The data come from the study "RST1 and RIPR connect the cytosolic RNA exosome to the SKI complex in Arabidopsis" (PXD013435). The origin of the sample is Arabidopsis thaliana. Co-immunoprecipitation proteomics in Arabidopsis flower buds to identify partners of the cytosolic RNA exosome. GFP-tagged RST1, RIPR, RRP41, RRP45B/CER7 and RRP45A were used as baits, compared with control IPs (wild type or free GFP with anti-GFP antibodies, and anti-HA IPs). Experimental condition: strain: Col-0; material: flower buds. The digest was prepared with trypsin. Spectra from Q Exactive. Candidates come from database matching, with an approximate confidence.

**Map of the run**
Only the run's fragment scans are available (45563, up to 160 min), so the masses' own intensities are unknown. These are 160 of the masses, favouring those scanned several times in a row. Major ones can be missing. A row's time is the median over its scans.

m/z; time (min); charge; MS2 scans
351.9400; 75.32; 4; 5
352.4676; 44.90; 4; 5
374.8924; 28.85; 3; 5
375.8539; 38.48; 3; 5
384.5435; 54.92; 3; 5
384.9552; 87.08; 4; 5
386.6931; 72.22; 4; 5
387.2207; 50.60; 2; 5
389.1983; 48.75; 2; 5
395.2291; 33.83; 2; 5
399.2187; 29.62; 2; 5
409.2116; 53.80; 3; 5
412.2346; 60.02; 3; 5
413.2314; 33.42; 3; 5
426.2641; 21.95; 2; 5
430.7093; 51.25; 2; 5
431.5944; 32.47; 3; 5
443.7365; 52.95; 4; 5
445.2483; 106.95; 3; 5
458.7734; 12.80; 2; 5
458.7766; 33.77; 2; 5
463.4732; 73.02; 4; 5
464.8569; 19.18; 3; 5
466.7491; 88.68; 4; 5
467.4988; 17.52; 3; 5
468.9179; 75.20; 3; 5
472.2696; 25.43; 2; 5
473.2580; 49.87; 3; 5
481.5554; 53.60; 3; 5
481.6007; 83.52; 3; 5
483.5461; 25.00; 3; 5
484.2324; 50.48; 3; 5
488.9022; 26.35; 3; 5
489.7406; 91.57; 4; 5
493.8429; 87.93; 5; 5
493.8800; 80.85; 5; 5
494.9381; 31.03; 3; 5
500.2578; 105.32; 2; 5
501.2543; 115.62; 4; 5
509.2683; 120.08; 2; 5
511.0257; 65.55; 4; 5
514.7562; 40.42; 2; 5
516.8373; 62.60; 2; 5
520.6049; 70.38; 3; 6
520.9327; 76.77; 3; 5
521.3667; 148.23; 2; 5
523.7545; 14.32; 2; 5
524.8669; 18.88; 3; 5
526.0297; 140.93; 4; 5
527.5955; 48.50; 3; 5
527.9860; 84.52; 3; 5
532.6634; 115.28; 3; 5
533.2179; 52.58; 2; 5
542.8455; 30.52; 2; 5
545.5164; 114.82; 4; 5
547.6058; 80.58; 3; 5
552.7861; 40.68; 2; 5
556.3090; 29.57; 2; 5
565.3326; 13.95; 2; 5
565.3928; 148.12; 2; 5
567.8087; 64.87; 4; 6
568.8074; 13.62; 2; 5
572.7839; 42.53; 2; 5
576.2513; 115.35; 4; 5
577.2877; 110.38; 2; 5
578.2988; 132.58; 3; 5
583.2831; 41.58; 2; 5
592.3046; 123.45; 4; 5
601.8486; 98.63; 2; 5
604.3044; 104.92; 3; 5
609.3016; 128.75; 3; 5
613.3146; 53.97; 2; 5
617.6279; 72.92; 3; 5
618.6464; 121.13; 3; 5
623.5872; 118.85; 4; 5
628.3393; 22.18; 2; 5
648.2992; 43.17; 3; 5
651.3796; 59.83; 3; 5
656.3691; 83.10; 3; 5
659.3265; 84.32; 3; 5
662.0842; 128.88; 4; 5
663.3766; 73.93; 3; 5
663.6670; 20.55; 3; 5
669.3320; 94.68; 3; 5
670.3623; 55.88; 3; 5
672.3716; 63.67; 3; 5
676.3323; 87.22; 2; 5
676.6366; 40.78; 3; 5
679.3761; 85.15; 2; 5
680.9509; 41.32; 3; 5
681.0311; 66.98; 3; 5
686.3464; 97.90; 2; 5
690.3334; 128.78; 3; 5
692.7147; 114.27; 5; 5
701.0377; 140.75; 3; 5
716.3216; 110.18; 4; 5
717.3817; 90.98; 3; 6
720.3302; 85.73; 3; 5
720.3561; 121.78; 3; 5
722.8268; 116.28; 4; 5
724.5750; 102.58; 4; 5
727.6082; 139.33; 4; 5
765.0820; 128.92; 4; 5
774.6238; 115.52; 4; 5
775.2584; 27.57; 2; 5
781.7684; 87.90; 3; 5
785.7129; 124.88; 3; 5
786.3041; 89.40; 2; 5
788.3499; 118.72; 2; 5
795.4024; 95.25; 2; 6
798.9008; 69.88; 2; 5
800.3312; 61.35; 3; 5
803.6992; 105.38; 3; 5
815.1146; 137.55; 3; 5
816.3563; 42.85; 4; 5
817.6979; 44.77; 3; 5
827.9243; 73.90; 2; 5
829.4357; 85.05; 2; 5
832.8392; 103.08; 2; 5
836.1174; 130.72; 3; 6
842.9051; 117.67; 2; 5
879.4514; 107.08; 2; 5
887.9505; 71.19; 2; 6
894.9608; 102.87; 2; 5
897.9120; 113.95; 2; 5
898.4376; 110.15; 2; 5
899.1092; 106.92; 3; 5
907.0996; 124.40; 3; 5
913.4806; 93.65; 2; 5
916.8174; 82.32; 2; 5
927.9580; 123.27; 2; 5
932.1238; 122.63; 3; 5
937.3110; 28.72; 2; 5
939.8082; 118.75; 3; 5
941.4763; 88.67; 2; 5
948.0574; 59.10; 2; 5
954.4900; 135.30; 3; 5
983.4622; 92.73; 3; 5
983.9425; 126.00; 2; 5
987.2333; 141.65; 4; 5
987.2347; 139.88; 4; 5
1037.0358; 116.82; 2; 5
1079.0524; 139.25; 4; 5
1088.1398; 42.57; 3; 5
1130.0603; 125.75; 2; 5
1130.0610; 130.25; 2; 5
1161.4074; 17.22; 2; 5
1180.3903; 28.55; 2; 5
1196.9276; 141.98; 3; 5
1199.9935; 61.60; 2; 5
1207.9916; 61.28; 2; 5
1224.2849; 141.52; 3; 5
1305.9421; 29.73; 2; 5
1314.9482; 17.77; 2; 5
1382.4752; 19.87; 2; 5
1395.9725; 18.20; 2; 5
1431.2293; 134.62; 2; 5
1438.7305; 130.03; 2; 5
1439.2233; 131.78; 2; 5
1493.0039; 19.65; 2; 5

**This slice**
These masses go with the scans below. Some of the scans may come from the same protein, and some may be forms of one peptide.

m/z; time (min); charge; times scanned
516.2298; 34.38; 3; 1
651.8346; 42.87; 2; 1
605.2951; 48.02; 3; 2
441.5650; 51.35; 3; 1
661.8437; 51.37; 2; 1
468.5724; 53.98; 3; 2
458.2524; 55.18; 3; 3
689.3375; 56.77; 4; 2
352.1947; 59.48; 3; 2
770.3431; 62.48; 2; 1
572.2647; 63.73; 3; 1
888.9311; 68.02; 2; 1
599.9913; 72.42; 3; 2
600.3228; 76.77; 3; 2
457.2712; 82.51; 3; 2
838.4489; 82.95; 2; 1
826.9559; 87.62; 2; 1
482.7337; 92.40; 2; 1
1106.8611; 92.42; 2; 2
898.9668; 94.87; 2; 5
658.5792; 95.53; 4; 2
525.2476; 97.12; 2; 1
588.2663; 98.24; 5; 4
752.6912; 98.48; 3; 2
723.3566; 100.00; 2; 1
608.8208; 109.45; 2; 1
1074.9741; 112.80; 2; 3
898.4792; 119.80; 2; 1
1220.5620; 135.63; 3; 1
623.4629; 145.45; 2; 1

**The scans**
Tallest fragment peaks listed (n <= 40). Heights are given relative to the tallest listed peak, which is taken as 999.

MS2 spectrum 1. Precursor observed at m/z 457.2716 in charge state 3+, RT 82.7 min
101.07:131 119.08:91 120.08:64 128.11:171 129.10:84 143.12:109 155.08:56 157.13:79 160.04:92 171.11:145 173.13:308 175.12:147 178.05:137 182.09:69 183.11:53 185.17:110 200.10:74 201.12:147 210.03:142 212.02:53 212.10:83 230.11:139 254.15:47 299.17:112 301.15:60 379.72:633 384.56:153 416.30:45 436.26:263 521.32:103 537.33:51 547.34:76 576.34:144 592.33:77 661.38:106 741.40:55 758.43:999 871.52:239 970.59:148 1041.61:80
Suggested sequence: VTQAVLPNMLKR, 99%
From: Very-long-chain 3-oxoacyl-CoA reductase 1 (KCR1, Q8L9C4)
Annotated peaks: 101.07 [imm(Q)]; 143.12 [int(AV-CO)]; 171.11 [int(AV)]; 173.13 [a2]; 175.12 [y1]; 183.11 [b2-H2O]; 200.10 [int(QA)]; 201.12 [b2]; 212.10 [int(PN)]; 230.11 [int(TQ)]; 299.17 [int(QAV)]; 301.15 [int(TQA)]; 379.72 [y6(2+)]; 416.30 [y3]; 436.26 [y7(2+)]; 521.32 [y9(2+)]; 547.34 [y4]; 661.38 [y5]; 758.43 [y6]; 871.52 [y7]; 970.59 [y8]

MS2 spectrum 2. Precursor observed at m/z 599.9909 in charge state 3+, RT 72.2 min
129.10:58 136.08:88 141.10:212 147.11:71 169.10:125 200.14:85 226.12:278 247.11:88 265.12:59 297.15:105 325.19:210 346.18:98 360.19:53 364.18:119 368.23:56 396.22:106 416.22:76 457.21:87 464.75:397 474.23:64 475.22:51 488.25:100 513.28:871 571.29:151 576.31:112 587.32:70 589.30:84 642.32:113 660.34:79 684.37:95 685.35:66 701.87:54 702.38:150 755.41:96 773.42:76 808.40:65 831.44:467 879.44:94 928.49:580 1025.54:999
Suggested sequence: APQVYTIPPPKEQMAK, 99%
Annotated peaks: 129.10 [y1-H2O]; 136.08 [imm(Y)]; 141.10 [a2]; 147.11 [y1]; 169.10 [b2]; 200.14 [y2-H2O]; 226.12 [int(PQ)]; 247.11 [int(YT-H2O)]; 265.12 [int(YT)]; 297.15 [b3]; 325.19 [int(PQV)]; 346.18 [int(VYT-H2O)]; 364.18 [int(VYT)]; 368.23 [a4]; 396.22 [b4]; 416.22 [y7(2+)]; 464.75 [y8(2+)]; 488.25 [int(PQVY)]; 513.28 [y9(2+)]; 576.31 [y15(3+)]; 589.30 [int(PQVYT)]; 642.32 [b6-H2O]; 660.34 [b6]; 701.87 [y12(2+)]; 702.38 [int(PQVYTI)]; 755.41 [b7-H2O]; 773.42 [b7]; 831.44 [y7]; 928.49 [y8]; 1025.54 [y9]

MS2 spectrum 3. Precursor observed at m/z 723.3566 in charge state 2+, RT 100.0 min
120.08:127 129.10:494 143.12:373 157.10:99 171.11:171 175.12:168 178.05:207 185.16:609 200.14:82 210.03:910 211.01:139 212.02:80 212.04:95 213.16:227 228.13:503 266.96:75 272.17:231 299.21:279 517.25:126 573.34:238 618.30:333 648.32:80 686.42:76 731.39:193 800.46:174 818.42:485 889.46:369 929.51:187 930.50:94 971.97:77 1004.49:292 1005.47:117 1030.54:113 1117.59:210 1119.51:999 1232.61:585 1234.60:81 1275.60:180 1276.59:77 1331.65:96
Suggested sequence: GLGVDDASLTNMPR, 99%
From: Callose synthase 10 (CALS10, Q9SJM0)
Annotated peaks: 129.10 [int(GV-CO)]; 143.12 [a2]; 157.10 [int(GV)]; 171.11 [b2]; 175.12 [y1]; 200.14 [a3]; 228.13 [b3]; 272.17 [y2]; 517.25 [y4]; 618.30 [y5]; 731.39 [y6]; 818.42 [y7]; 889.46 [y8]; 1004.49 [y9]; 1119.51 [y10]; 1275.60 [y12]
Likely interfering peptide: IVDSTENLGEVLR, charge 2, m/z 722.89; its peaks: 213.16 [b2]; 573.34 [y5]; 686.42 [y6]; 800.46 [y7]; 1117.59 [y10]; 1232.61 [y11]

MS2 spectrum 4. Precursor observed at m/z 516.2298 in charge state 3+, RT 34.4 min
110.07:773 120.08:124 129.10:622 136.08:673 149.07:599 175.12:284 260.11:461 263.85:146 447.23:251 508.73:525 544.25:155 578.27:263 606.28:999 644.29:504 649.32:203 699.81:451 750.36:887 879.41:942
Suggested sequence: MQEAAHETAMSNAR, 99%
From: ABC transporter B family member 1 (ABCB1, Q9ZR72)
Annotated peaks: 110.07 [imm(H)]; 175.12 [y1]; 260.11 [b2]; 447.23 [y4]; 508.73 [y9(2+)]; 544.25 [y10(2+)]; 578.27 [y5]; 644.29 [y12(2+)]; 649.32 [y6]; 699.81 [y13-NH3(2+)]; 750.36 [y7]; 879.41 [y8]

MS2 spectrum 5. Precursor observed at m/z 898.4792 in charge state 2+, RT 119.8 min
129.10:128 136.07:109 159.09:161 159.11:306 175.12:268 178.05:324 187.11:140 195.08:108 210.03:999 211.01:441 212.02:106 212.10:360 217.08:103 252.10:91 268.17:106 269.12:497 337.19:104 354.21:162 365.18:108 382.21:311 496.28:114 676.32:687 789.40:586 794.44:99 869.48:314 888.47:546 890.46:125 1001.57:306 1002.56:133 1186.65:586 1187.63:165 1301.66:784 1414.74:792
Suggested sequence: NPGILDGQLVIGNC[+57.0215]VAR, 99%
From: Zinc finger BED domain-containing protein DAYSLEEPER (HAT, Q9M2N5)
Annotated peaks: 175.12 [y1]; 195.08 [b2-NH3]; 212.10 [b2]; 252.10 [b3-NH3]; 268.17 [int(PGI)]; 269.12 [b3]; 354.21 [a4]; 365.18 [b4-NH3]; 382.21 [b4]; 496.28 [int(PGILD)]; 676.32 [y6]; 789.40 [y7]; 888.47 [y8]; 890.46 [b9-H2O]; 1001.57 [y9]; 1186.65 [y11]; 1301.66 [y12]; 1414.74 [y13]

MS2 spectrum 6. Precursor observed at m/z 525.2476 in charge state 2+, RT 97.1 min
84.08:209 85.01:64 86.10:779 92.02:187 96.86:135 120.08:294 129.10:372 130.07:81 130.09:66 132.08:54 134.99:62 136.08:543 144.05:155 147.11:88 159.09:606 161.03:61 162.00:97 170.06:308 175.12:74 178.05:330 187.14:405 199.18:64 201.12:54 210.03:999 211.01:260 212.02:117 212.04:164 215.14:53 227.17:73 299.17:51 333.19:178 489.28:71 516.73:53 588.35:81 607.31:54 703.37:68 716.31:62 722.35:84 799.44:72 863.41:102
Suggested sequence: WC[+57.0215]DVGVWK, 99%
From: peptidylprolyl isomerase (AT9943_LOCUS5403, A0A7G2E4T5)
Annotated peaks: 84.08 [imm(K-NH3)]; 129.10 [y1-H2O]; 130.09 [y1-NH3]; 147.11 [y1]; 159.09 [imm(W)]; 333.19 [y2]; 489.28 [y4]; 516.73 [p-NH3(2+)]; 588.35 [y5]; 703.37 [y6]; 863.41 [y7]

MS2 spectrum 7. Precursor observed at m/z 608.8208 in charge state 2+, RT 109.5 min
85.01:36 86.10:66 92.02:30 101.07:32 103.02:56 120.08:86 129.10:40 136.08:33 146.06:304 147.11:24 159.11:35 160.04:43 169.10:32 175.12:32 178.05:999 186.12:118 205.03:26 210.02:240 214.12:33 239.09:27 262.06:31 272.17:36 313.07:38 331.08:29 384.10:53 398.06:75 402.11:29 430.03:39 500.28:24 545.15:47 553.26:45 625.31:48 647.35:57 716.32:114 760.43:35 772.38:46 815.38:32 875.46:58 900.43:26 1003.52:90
Suggested sequence: NVQDIFEVPR, 99%
From: GTD-binding domain-containing protein (MYOB12, F4KDE6)
Annotated peaks: 86.10 [imm(L/I)]; 101.07 [imm(Q)]; 120.08 [imm(F)]; 175.12 [y1]; 186.12 [a2]; 214.12 [b2]; 272.17 [y2]; 500.28 [y4]; 553.26 [b5-NH3]; 647.35 [y5]; 760.43 [y6]; 875.46 [y7]; 1003.52 [y8]

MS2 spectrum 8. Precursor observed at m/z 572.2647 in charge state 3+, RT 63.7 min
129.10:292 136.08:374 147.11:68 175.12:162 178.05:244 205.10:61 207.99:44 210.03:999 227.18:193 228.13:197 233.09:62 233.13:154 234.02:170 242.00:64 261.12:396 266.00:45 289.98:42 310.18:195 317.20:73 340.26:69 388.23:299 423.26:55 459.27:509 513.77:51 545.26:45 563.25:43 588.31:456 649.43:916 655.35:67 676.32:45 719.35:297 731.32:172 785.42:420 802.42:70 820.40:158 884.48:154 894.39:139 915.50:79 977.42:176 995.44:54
Suggested sequence: KTDAEEGYTMEAAAAR isolated at M+1, 99%
From: Plastid division protein CDP1, chloroplastic (CDP1, Q8VY16)
Annotated peaks: 136.08 [imm(Y)]; 175.12 [y1]; 317.20 [y3]; 388.23 [y4]; 459.27 [y5]; 545.26 [b5]; 588.31 [y6]; 719.35 [y7]; 731.32 [b7]; 820.40 [y8]; 894.39 [b8]; 977.42 [b9-H2O]; 995.44 [b9]

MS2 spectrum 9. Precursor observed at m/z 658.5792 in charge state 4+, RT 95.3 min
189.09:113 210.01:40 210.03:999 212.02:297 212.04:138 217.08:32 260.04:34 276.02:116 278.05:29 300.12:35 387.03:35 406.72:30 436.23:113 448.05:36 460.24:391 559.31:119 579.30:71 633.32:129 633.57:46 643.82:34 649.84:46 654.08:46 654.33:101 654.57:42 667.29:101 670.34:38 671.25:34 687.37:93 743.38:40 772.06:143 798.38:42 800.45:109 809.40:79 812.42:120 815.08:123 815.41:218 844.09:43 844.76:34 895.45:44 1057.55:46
Suggested sequence: TSESHEERFTELKEQLQVPSEK, 90%
From: Zinc finger BED domain-containing protein DAYSLEEPER (HAT, Q9M2N5)
Annotated peaks: 189.09 [b2]; 300.12 [b3-H2O]; 460.24 [y4]; 559.31 [y5]; 579.30 [y19(4+)]; 633.32 [y21(4+)]; 633.57 [y21(4+)+i]; 654.08 [p-H2O(4+)]; 654.33 [p-H2O(4+)+i]; 667.29 [b11(2+)]; 670.34 [y6-NH3]; 671.25 [b6]; 687.37 [y6]; 772.06 [y19(3+)]; 800.45 [y7]; 815.08 [y20(3+)]; 815.41 [y20(3+)+i]; 844.09 [y21(3+)]; 1057.55 [y9]

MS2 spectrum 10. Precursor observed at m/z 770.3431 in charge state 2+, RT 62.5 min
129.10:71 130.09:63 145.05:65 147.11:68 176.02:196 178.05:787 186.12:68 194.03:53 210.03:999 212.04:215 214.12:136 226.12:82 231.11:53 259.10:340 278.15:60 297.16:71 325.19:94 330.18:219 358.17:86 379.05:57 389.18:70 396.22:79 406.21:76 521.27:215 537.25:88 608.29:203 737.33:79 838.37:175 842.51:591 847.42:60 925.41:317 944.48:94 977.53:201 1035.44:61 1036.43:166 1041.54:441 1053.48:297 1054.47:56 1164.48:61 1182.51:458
Suggested sequence: GSNVEQSTEAMQMK, 99%
From: Cellulose synthase A catalytic subunit 6 [UDP-forming] (CESA6, Q94JQ6)
Annotated peaks: 129.10 [y1-H2O]; 130.09 [y1-NH3]; 147.11 [y1]; 231.11 [a3]; 259.10 [b3]; 278.15 [y2]; 330.18 [a4]; 358.17 [b4]; 389.18 [y3-NH3]; 406.21 [y3]; 537.25 [y4]; 608.29 [y5]; 737.33 [y6]; 838.37 [y7]; 925.41 [y8]; 1036.43 [y9-NH3]; 1053.48 [y9]; 1182.51 [y10]

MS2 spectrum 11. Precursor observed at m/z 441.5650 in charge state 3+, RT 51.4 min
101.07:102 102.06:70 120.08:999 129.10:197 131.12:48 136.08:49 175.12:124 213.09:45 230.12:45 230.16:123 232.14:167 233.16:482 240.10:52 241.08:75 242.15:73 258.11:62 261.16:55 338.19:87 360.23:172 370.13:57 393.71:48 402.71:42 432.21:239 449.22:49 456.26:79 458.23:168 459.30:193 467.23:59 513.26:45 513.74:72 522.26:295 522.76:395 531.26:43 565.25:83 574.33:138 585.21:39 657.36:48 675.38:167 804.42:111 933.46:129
Suggested sequence: FLQEETDVKGR isolated at M+1, 99%
From: Cytochrome P450 98A8 (CYP98A8, Q9CA61)
Annotated peaks: 101.07 [imm(Q)]; 102.06 [imm(E)]; 120.08 [imm(F)]; 175.12 [y1]; 230.12 [int(QE-CO)]; 230.16 [y4(2+)]; 232.14 [y2]; 233.16 [a2]; 240.10 [int(QE-H2O)]; 242.15 [int(LQ)]; 258.11 [int(QE)]; 261.16 [b2]; 338.19 [y6(2+)]; 360.23 [y3]; 393.71 [y7-H2O(2+)]; 402.71 [y7(2+)]; 458.23 [y8-H2O(2+)]; 459.30 [y4]; 467.23 [y8(2+)]; 522.26 [y9-H2O(2+)]; 522.76 [y9-NH3(2+)]; 531.26 [y9(2+)]; 574.33 [y5]; 675.38 [y6]; 804.42 [y7]; 933.46 [y8]

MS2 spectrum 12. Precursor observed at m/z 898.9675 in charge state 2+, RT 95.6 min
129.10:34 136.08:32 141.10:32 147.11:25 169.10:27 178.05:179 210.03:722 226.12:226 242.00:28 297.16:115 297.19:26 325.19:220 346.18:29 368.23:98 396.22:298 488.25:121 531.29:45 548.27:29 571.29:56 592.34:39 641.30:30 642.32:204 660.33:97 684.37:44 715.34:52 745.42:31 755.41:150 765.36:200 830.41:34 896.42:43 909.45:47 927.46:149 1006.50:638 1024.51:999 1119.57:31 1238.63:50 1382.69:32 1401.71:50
Compared with scan 2, the neutral mass is about 1.03 Da lighter. Recurring here: scan 2's b2, b3, b4, b6 and y1. Moved by the same mass: that scan's y7 to 830.41, y8 to 927.46, y9 to 1024.51.
Suggested sequence: APQVYTIPPPKEQ[-17.0265]M[+15.9949]AK, 70%
Annotated peaks: 129.10 [y1-H2O]; 136.08 [imm(Y)]; 141.10 [a2]; 147.11 [y1]; 169.10 [b2]; 226.12 [int(PQ)]; 297.16 [b3]; 325.19 [int(PQV)]; 368.23 [a4]; 396.22 [b4]; 488.25 [int(PQVY)]; 642.32 [b6-H2O]; 660.33 [b6]; 715.34 [y6-H2O]; 755.41 [b7-H2O]; 830.41 [y7]; 909.45 [y8-H2O]; 927.46 [y8]; 1006.50 [y9-H2O]; 1024.51 [y9]; 1401.71 [y12]

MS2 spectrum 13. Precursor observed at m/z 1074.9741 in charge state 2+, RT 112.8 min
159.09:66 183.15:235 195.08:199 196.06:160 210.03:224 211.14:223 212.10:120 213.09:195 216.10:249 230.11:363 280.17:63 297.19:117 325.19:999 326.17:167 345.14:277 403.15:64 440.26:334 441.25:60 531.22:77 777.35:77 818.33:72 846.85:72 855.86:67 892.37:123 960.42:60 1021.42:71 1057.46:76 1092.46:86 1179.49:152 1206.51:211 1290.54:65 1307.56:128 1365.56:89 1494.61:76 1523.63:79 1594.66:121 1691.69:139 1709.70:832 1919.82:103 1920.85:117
Suggested sequence: SQEWSAEKEMTSEADPLNP, 99%
From: Molybdate-anion transporter (Q9SGV0)
Annotated peaks: 159.09 [imm(W)]; 183.15 [int(PL-CO)]; 211.14 [int(PL)]; 212.10 [y2-H2O]; 213.09 [y2-NH3]; 216.10 [b2]; 230.11 [y2]; 325.19 [y3-H2O]; 326.17 [y3-NH3]; 345.14 [b3]; 403.15 [int(SEAD)]; 531.22 [b4]; 818.33 [b7]; 846.85 [b15-NH3(2+)]; 960.42 [b17(2+)]; 1057.46 [b9-H2O]; 1206.51 [b10]; 1290.54 [b11-NH3]; 1307.56 [b11]; 1523.63 [b13]; 1594.66 [b14]; 1691.69 [b15-H2O]; 1709.70 [b15]; 1919.82 [b17]

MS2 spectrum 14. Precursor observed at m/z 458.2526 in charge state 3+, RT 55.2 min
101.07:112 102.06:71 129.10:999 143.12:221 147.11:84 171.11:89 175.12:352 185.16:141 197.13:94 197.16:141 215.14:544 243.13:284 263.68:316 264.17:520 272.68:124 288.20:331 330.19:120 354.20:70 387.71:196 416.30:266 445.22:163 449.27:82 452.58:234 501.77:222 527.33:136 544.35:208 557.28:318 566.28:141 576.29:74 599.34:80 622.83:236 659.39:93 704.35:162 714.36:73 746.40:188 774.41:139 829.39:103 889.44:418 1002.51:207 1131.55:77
Suggested sequence: KLEIDDDQKLR, 99%
From: Small ribosomal subunit protein eS6z (RPS6A, O48549) (or a close relative)
Annotated peaks: 101.07 [imm(Q)]; 102.06 [imm(E)]; 175.12 [y1]; 215.14 [int(LE-CO)]; 243.13 [int(LE)]; 264.17 [y4-NH3(2+)]; 272.68 [y4(2+)]; 288.20 [y2]; 330.19 [y5(2+)]; 354.20 [b3-NH3]; 387.71 [y6(2+)]; 416.30 [y3]; 445.22 [y7(2+)]; 452.58 [p-NH3(3+)]; 501.77 [y8(2+)]; 527.33 [y4-NH3]; 544.35 [y4]; 557.28 [y9-H2O(2+)]; 566.28 [y9(2+)]; 599.34 [b5]; 622.83 [y10(2+)]; 659.39 [y5]; 714.36 [b6]; 774.41 [y6]; 829.39 [b7]; 889.44 [y7]; 1002.51 [y8]

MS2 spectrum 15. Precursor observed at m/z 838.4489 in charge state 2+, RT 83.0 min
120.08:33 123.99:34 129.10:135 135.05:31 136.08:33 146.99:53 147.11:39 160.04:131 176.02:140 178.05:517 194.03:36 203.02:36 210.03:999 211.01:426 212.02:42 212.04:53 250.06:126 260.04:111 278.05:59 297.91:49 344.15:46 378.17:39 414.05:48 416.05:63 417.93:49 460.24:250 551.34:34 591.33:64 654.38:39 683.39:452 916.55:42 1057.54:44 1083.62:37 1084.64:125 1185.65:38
Suggested sequence: FTELKEQLQVPSEK, 90%
From: Zinc finger BED domain-containing protein DAYSLEEPER (HAT, Q9M2N5)
Annotated peaks: 120.08 [imm(F)]; 129.10 [y1-H2O]; 147.11 [y1]; 378.17 [b3]; 460.24 [y4]; 1057.54 [y9]; 1185.65 [y10]

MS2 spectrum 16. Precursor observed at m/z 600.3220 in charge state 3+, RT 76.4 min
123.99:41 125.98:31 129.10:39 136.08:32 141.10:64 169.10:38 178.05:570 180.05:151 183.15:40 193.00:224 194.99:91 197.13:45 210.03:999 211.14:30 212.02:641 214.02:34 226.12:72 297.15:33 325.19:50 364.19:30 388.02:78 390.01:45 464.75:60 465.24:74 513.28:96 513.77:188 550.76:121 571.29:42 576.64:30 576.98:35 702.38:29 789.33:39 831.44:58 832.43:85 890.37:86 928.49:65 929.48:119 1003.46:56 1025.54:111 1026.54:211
Compared with scan 2, this peptide measures about 0.99 Da heavier. Recurring here: scan 2's b2 and b3. Shifted by that mass, divided by the ion's charge: that scan's y7 to 832.43, y8 to 929.48, y8(2+) to 465.24, y9 to 1026.54, y9(2+) to 513.77.
Suggested sequence: APQVYTIPPPKEQ[+0.9840]MAK, 65%
Annotated peaks: 129.10 [y1-H2O]; 136.08 [imm(Y)]; 141.10 [a2]; 169.10 [b2]; 297.15 [b3]; 465.24 [y8(2+)]; 513.77 [y9(2+)]; 576.64 [y15(3+)]; 576.98 [y15(3+)+i]; 702.38 [y12(2+)]; 832.43 [y7]; 929.48 [y8]; 1026.54 [y9]

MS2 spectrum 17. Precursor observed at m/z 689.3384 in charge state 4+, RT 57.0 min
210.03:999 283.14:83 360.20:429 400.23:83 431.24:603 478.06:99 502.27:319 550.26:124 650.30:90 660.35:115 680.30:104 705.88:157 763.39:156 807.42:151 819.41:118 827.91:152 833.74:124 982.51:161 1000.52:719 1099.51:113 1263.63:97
Suggested sequence: GPTPRPSNYEEDGGPAKPTAAGTAAGAGR isolated at M+1, 90%
From: Auxin efflux carrier component 1 (PIN1, Q9C6B8)
Annotated peaks: 360.20 [y4]; 431.24 [y5]; 502.27 [y6]; 550.26 [b10(2+)]; 660.35 [y8]; 705.88 [y17(2+)]; 763.39 [y18(2+)]; 807.42 [b8]; 819.41 [y19-NH3(2+)]; 827.91 [y19(2+)]; 982.51 [y12-H2O]; 1000.52 [y12]; 1099.51 [b10]

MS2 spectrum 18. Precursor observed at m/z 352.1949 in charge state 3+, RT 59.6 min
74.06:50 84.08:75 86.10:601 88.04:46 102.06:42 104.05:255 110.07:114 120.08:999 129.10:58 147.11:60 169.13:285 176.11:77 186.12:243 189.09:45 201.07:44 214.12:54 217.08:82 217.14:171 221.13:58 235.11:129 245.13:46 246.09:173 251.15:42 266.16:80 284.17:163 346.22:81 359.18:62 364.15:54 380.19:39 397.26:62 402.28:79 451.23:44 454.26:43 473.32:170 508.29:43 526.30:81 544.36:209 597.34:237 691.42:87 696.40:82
Suggested sequence: LMNVAEIHK, 99%
From: Molybdate-anion transporter (Q9SGV0)
Annotated peaks: 74.06 [y1(2+)]; 84.08 [imm(K-NH3)]; 86.10 [imm(L/I)]; 102.06 [imm(E)]; 104.05 [imm(M)]; 110.07 [imm(H)]; 129.10 [y1-H2O]; 147.11 [y1]; 217.14 [a2]; 245.13 [b2]; 266.16 [y2-H2O]; 284.17 [y2]; 359.18 [b3]; 380.19 [int(EIH)]; 397.26 [y3]; 451.23 [int(AEIH)]; 508.29 [y4-H2O]; 526.30 [y4]; 597.34 [y5]; 696.40 [y6]
Likely interfering peptide: FTDFAAVRK, charge 3, m/z 352.19; its peaks: 364.15 [b3]; 402.28 [y3]; 473.32 [y4]; 544.36 [y5]; 691.42 [y6]

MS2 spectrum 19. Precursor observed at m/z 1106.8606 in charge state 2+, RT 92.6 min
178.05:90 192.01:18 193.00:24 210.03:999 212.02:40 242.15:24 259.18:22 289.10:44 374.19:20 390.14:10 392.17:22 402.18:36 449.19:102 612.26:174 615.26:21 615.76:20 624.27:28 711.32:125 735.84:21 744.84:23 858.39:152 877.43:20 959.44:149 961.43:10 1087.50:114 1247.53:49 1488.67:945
Suggested sequence: no peptide assigned

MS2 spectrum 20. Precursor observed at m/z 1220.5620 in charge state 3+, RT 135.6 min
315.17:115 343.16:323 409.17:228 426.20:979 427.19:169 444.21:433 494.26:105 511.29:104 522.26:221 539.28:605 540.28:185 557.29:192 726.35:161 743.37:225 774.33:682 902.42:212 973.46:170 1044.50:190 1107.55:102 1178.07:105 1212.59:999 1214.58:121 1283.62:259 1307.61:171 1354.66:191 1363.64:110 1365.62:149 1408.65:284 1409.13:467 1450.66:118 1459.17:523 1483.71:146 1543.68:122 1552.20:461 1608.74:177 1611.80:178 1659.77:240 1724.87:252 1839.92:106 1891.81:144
Suggested sequence: DNLTLWTSDMQDDVADDIKEAAPAAAKPADEQQS, 99%
From: 14-3-3-like protein GF14 chi (GRF1, P42643)
Annotated peaks: 315.17 [a3]; 343.16 [b3]; 426.20 [b4-H2O]; 444.21 [b4]; 539.28 [b5-H2O]; 557.29 [b5]; 726.35 [b6-NH3]; 743.37 [b6]; 774.33 [y7]; 902.42 [y8]; 973.46 [y9]; 1044.50 [y10]; 1178.07 [y23(2+)]; 1212.59 [y12]; 1283.62 [y13]; 1307.61 [y25(2+)]; 1354.66 [y14]; 1408.65 [y27(2+)]; 1459.17 [y28(2+)]; 1483.71 [y15]; 1543.68 [y29-NH3(2+)]; 1552.20 [y29(2+)]; 1608.74 [y30(2+)]; 1611.80 [y16]; 1724.87 [y17]; 1839.92 [y18]

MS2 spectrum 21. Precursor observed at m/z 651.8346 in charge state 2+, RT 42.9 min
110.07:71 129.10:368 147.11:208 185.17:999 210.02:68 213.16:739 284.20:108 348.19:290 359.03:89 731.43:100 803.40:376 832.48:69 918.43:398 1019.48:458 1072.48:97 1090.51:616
Suggested sequence: VLATDGGNNISNK, 99%
From: Auxin efflux carrier component 1 (PIN1, Q9C6B8)
Annotated peaks: 129.10 [y1-H2O]; 147.11 [y1]; 185.17 [a2]; 213.16 [b2]; 284.20 [b3]; 348.19 [y3]; 803.40 [y8]; 918.43 [y9]; 1019.48 [y10]; 1072.48 [y11-H2O]; 1090.51 [y11]

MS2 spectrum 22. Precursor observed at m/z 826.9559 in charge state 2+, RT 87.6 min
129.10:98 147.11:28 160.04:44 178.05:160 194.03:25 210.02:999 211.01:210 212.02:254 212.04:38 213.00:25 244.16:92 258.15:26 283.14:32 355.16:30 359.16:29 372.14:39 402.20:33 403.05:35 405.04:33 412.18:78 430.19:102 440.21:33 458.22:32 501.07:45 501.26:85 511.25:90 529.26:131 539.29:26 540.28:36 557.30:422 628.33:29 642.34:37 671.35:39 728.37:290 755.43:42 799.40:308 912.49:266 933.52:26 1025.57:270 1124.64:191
Suggested sequence: VASDGVVLLAGNPGQQK, 99%
From: Probable pectin methylesterase CGR3 (CGR3, Q0WPN7)
Annotated peaks: 129.10 [y1-H2O]; 147.11 [y1]; 258.15 [b3]; 283.14 [int(PGQ)]; 355.16 [b4-H2O]; 359.16 [int(SDGV)]; 402.20 [a5]; 412.18 [b5-H2O]; 430.19 [b5]; 501.26 [a6]; 511.25 [b6-H2O]; 529.26 [b6]; 540.28 [y5-NH3]; 557.30 [y5]; 628.33 [b7]; 671.35 [y6]; 728.37 [y7]; 799.40 [y8]; 912.49 [y9]; 1025.57 [y10]; 1124.64 [y11]

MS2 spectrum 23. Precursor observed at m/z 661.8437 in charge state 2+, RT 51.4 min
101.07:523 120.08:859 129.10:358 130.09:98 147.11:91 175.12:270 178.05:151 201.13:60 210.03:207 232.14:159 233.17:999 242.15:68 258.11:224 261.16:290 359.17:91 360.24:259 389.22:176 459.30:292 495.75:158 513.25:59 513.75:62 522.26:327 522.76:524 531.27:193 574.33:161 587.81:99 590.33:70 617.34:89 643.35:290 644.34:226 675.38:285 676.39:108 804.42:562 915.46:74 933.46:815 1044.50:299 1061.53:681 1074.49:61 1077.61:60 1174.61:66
Suggested sequence: FLQEETDVKGR isolated at M+1, 99%
From: Cytochrome P450 98A8 (CYP98A8, Q9CA61)
Annotated peaks: 101.07 [imm(Q)]; 120.08 [imm(F)]; 175.12 [y1]; 232.14 [y2]; 233.17 [a2]; 242.15 [int(LQ)]; 258.11 [int(QE)]; 261.16 [b2]; 360.24 [y3]; 389.22 [b3]; 459.30 [y4]; 522.26 [y9-H2O(2+)]; 522.76 [y9-NH3(2+)]; 531.27 [y9(2+)]; 574.33 [y5]; 587.81 [y10(2+)]; 675.38 [y6]; 804.42 [y7]; 915.46 [y8-H2O]; 933.46 [y8]; 1044.50 [y9-NH3]; 1061.53 [y9]; 1174.61 [y10]

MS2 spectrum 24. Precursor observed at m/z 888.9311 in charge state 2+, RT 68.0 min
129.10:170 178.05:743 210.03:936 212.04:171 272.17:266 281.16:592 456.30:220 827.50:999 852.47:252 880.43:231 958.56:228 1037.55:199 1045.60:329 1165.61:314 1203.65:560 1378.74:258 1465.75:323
Suggested sequence: NNDETSASMPSVQLKR, 90%
From: Plastid division protein CDP1, chloroplastic (CDP1, Q8VY16)
Annotated peaks: 827.50 [y7]; 880.43 [p-NH3(2+)]; 958.56 [y8]; 1045.60 [y9]; 1203.65 [y11]

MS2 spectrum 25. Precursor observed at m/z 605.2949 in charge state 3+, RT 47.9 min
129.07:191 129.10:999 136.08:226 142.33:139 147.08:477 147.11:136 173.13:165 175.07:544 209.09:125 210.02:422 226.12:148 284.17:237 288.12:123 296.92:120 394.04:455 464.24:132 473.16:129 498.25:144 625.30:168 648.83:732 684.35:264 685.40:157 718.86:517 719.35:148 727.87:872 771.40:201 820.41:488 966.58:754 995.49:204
Suggested sequence: SSGQSATSLSHSASELHK, 90%
From: Plastid division protein CDP1, chloroplastic (CDP1, Q8VY16)
Annotated peaks: 129.10 [y1-H2O]; 147.08 [a2]; 147.11 [y1]; 175.07 [b2]; 284.17 [y2]; 288.12 [int(ASE)]; 498.25 [y9(2+)]; 648.83 [y12(2+)]; 684.35 [y13(2+)]; 718.86 [y14-H2O(2+)]; 719.35 [y14-NH3(2+)]; 727.87 [y14(2+)]; 771.40 [y7]; 820.41 [y16(2+)]; 995.49 [y9]

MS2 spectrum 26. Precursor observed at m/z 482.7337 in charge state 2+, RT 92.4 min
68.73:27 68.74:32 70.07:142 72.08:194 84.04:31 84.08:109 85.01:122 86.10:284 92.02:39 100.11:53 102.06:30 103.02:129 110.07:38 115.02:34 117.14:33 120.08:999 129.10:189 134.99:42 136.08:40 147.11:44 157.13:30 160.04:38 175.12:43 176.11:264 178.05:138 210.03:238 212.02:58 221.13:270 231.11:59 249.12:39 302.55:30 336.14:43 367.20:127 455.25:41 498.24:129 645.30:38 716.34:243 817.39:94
Suggested sequence: FTAFMGYK, 99%
From: Large ribosomal subunit protein uL3z (ARP1, P17094)
Annotated peaks: 84.08 [imm(K-NH3)]; 120.08 [imm(F)]; 129.10 [y1-H2O]; 136.08 [imm(Y)]; 147.11 [y1]; 221.13 [a2]; 231.11 [b2-H2O]; 249.12 [b2]; 336.14 [int(FMG)]; 367.20 [y3]; 498.24 [y4]; 645.30 [y5]; 716.34 [y6]; 817.39 [y7]

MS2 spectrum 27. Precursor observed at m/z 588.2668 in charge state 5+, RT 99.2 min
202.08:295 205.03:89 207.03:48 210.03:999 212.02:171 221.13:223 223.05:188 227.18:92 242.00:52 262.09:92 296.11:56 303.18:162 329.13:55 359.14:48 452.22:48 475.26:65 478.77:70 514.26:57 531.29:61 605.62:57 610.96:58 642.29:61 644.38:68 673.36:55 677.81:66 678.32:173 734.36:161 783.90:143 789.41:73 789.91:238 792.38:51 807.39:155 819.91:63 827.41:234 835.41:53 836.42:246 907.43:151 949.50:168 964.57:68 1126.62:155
Suggested sequence: unidentified

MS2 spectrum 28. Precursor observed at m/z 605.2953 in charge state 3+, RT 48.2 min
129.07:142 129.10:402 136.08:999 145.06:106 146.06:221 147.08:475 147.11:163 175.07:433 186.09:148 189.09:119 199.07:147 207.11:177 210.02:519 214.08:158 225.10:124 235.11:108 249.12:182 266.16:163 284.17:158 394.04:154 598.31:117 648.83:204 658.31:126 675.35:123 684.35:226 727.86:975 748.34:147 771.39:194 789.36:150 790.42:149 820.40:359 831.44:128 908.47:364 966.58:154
Same precursor as scan 25 and at about the same time. Shared peaks include scan 25's b2, y1, y2, y7, y12(2+), y13(2+), y14(2+) and y16(2+).
Suggested sequence: SSGQSATSLSHSASELHK, 99%
From: Plastid division protein CDP1, chloroplastic (CDP1, Q8VY16)
Annotated peaks: 129.10 [y1-H2O]; 145.06 [int(SG)]; 147.08 [a2]; 147.11 [y1]; 175.07 [b2]; 186.09 [int(GQ)]; 189.09 [int(TS)]; 214.08 [b3-H2O]; 225.10 [int(SH)]; 266.16 [y2-H2O]; 284.17 [y2]; 598.31 [y11(2+)]; 648.83 [y12(2+)]; 675.35 [y13-H2O(2+)]; 684.35 [y13(2+)]; 727.86 [y14(2+)]; 771.39 [y7]; 820.40 [y16(2+)]; 908.47 [y8]

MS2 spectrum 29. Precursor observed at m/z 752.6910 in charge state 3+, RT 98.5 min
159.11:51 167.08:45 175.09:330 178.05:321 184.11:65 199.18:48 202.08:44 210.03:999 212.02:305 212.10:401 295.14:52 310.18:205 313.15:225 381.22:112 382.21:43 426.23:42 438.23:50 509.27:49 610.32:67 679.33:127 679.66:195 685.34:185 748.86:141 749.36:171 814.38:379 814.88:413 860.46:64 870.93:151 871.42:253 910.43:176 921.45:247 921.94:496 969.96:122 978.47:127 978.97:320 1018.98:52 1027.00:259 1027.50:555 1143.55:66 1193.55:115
Suggested sequence: unidentified
A peptide near this m/z would explain some peaks: AMPNTLMFRPADGNETAGAYK, charge 3, m/z 752.36; its peaks: 310.18 [y2]; 381.22 [y3]; 438.23 [y4]; 610.32 [y6]; 910.43 [y9]; 1193.55 [y12]

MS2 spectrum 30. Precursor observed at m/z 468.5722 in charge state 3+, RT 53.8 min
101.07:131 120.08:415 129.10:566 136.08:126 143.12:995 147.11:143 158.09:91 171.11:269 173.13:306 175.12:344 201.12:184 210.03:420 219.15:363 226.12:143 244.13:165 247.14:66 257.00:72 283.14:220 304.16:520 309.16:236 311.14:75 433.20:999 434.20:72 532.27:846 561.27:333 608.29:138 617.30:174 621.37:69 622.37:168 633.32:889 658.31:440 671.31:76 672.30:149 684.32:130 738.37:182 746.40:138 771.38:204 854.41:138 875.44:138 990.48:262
Suggested sequence: AVDKDELTVEER, 99%
From: 14-3-3-like protein GF14 chi (GRF1, P42643) (or a close relative)
Annotated peaks: 143.12 [a2]; 158.09 [y1-NH3]; 171.11 [b2]; 173.13 [int(TV-CO)]; 175.12 [y1]; 201.12 [int(TV)]; 244.13 [int(DK)]; 304.16 [y2]; 433.20 [y3]; 532.27 [y4]; 608.29 [y10-H2O(2+)]; 617.30 [y10(2+)]; 633.32 [y5]; 658.31 [b6]; 746.40 [y6]; 771.38 [b7]; 990.48 [y8]

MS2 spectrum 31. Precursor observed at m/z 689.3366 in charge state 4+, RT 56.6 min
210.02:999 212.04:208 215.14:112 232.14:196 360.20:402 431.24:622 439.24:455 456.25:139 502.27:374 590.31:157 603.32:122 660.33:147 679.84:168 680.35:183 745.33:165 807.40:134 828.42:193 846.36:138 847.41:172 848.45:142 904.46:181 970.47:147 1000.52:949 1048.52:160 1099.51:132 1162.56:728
Suggested sequence: GPTPRPSNYEEDGGPAKPTAAGTAAGAGR isolated at M+1, 90%
From: Auxin efflux carrier component 1 (PIN1, Q9C6B8)
Annotated peaks: 232.14 [y2]; 360.20 [y4]; 431.24 [y5]; 502.27 [y6]; 603.32 [y7]; 970.47 [b9]; 1000.52 [y12]; 1099.51 [b10]

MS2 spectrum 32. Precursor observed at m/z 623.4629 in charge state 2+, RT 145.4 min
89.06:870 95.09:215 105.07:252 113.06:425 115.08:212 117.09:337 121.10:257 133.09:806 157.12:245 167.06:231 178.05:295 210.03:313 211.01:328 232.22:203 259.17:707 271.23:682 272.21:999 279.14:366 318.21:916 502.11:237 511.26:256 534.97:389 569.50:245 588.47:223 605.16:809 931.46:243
Suggested sequence: no peptide assigned

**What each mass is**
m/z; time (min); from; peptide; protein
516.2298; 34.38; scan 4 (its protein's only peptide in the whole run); MQEAAHETAMSNAR; ABCB1 (rests on one peptide)
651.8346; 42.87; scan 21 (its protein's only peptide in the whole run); VLATDGGNNISNK; PIN1 (rests on one peptide)
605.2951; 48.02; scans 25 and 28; SSGQSATSLSHSASELHK; CDP1
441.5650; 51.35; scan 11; FLQEETDVKGR isolated at M+1; CYP98A8
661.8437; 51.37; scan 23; FLQEETDVKGR isolated at M+1; CYP98A8
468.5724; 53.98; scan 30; AVDKDELTVEER; GRF1 (or a close relative)
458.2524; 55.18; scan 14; KLEIDDDQKLR; RPS6A (or a close relative)
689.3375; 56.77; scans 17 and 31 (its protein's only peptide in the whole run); GPTPRPSNYEEDGGPAKPTAAGTAAGAGR isolated at M+1; PIN1 (rests on one peptide)
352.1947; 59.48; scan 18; LMNVAEIHK; Molybdate-anion transporter (Q9SGV0)
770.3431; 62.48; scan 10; GSNVEQSTEAMQMK; CESA6
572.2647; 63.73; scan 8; KTDAEEGYTMEAAAAR isolated at M+1; CDP1
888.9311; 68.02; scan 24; NNDETSASMPSVQLKR; CDP1
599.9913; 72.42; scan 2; APQVYTIPPPKEQMAK; -
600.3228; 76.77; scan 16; APQVYTIPPPKEQ[+0.9840]MAK (uncertain); -
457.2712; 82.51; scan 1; VTQAVLPNMLKR; KCR1
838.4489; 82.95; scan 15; FTELKEQLQVPSEK; HAT
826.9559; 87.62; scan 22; VASDGVVLLAGNPGQQK; CGR3
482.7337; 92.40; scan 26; FTAFMGYK; ARP1
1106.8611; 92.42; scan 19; unlabelled; -
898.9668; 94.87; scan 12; APQVYTIPPPKEQ[-17.0265]M[+15.9949]AK (uncertain); -
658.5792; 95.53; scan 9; TSESHEERFTELKEQLQVPSEK; HAT
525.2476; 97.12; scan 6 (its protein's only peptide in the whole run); WC[+57.0215]DVGVWK; peptidylprolyl isomerase (A0A7G2E4T5) (rests on one peptide)
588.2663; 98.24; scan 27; unlabelled; -
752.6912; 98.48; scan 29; unlabelled; -
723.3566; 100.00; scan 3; GLGVDDASLTNMPR; CALS10
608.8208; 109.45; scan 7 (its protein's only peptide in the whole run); NVQDIFEVPR; MYOB12 (rests on one peptide)
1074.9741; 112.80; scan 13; SQEWSAEKEMTSEADPLNP; Molybdate-anion transporter (Q9SGV0)
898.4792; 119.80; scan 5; NPGILDGQLVIGNC[+57.0215]VAR; HAT
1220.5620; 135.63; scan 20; DNLTLWTSDMQDDVADDIKEAAPAAAKPADEQQS; GRF1
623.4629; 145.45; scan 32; unlabelled; -

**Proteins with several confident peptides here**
- Scans 5, 9 and 15: 3 peptides of Zinc finger BED domain-containing protein DAYSLEEPER (HAT, Q9M2N5). These scans cover residues 323-339 and 368-389 of its 696 residues.
- Scans 8, 24, 25 and 28: 3 peptides of Plastid division protein CDP1, chloroplastic (CDP1, Q8VY16). These scans cover residues 123-138, 541-556 and 668-685 of its 819 residues.
- Scans 13 and 18: 2 peptides of Molybdate-anion transporter (Q9SGV0). These scans cover residues 445-453 and 456-474 of its 474 residues.
- Scans 17, 21 and 31: 2 peptides of Auxin efflux carrier component 1 (PIN1, Q9C6B8). These scans cover residues 284-312 and 436-448 of its 622 residues.
- Scans 20 and 30: 2 peptides of 14-3-3-like protein GF14 chi (GRF1, P42643). These scans cover residues 39-50 and 234-267 of its 267 residues. 1 of the peptides could also come from a close relative.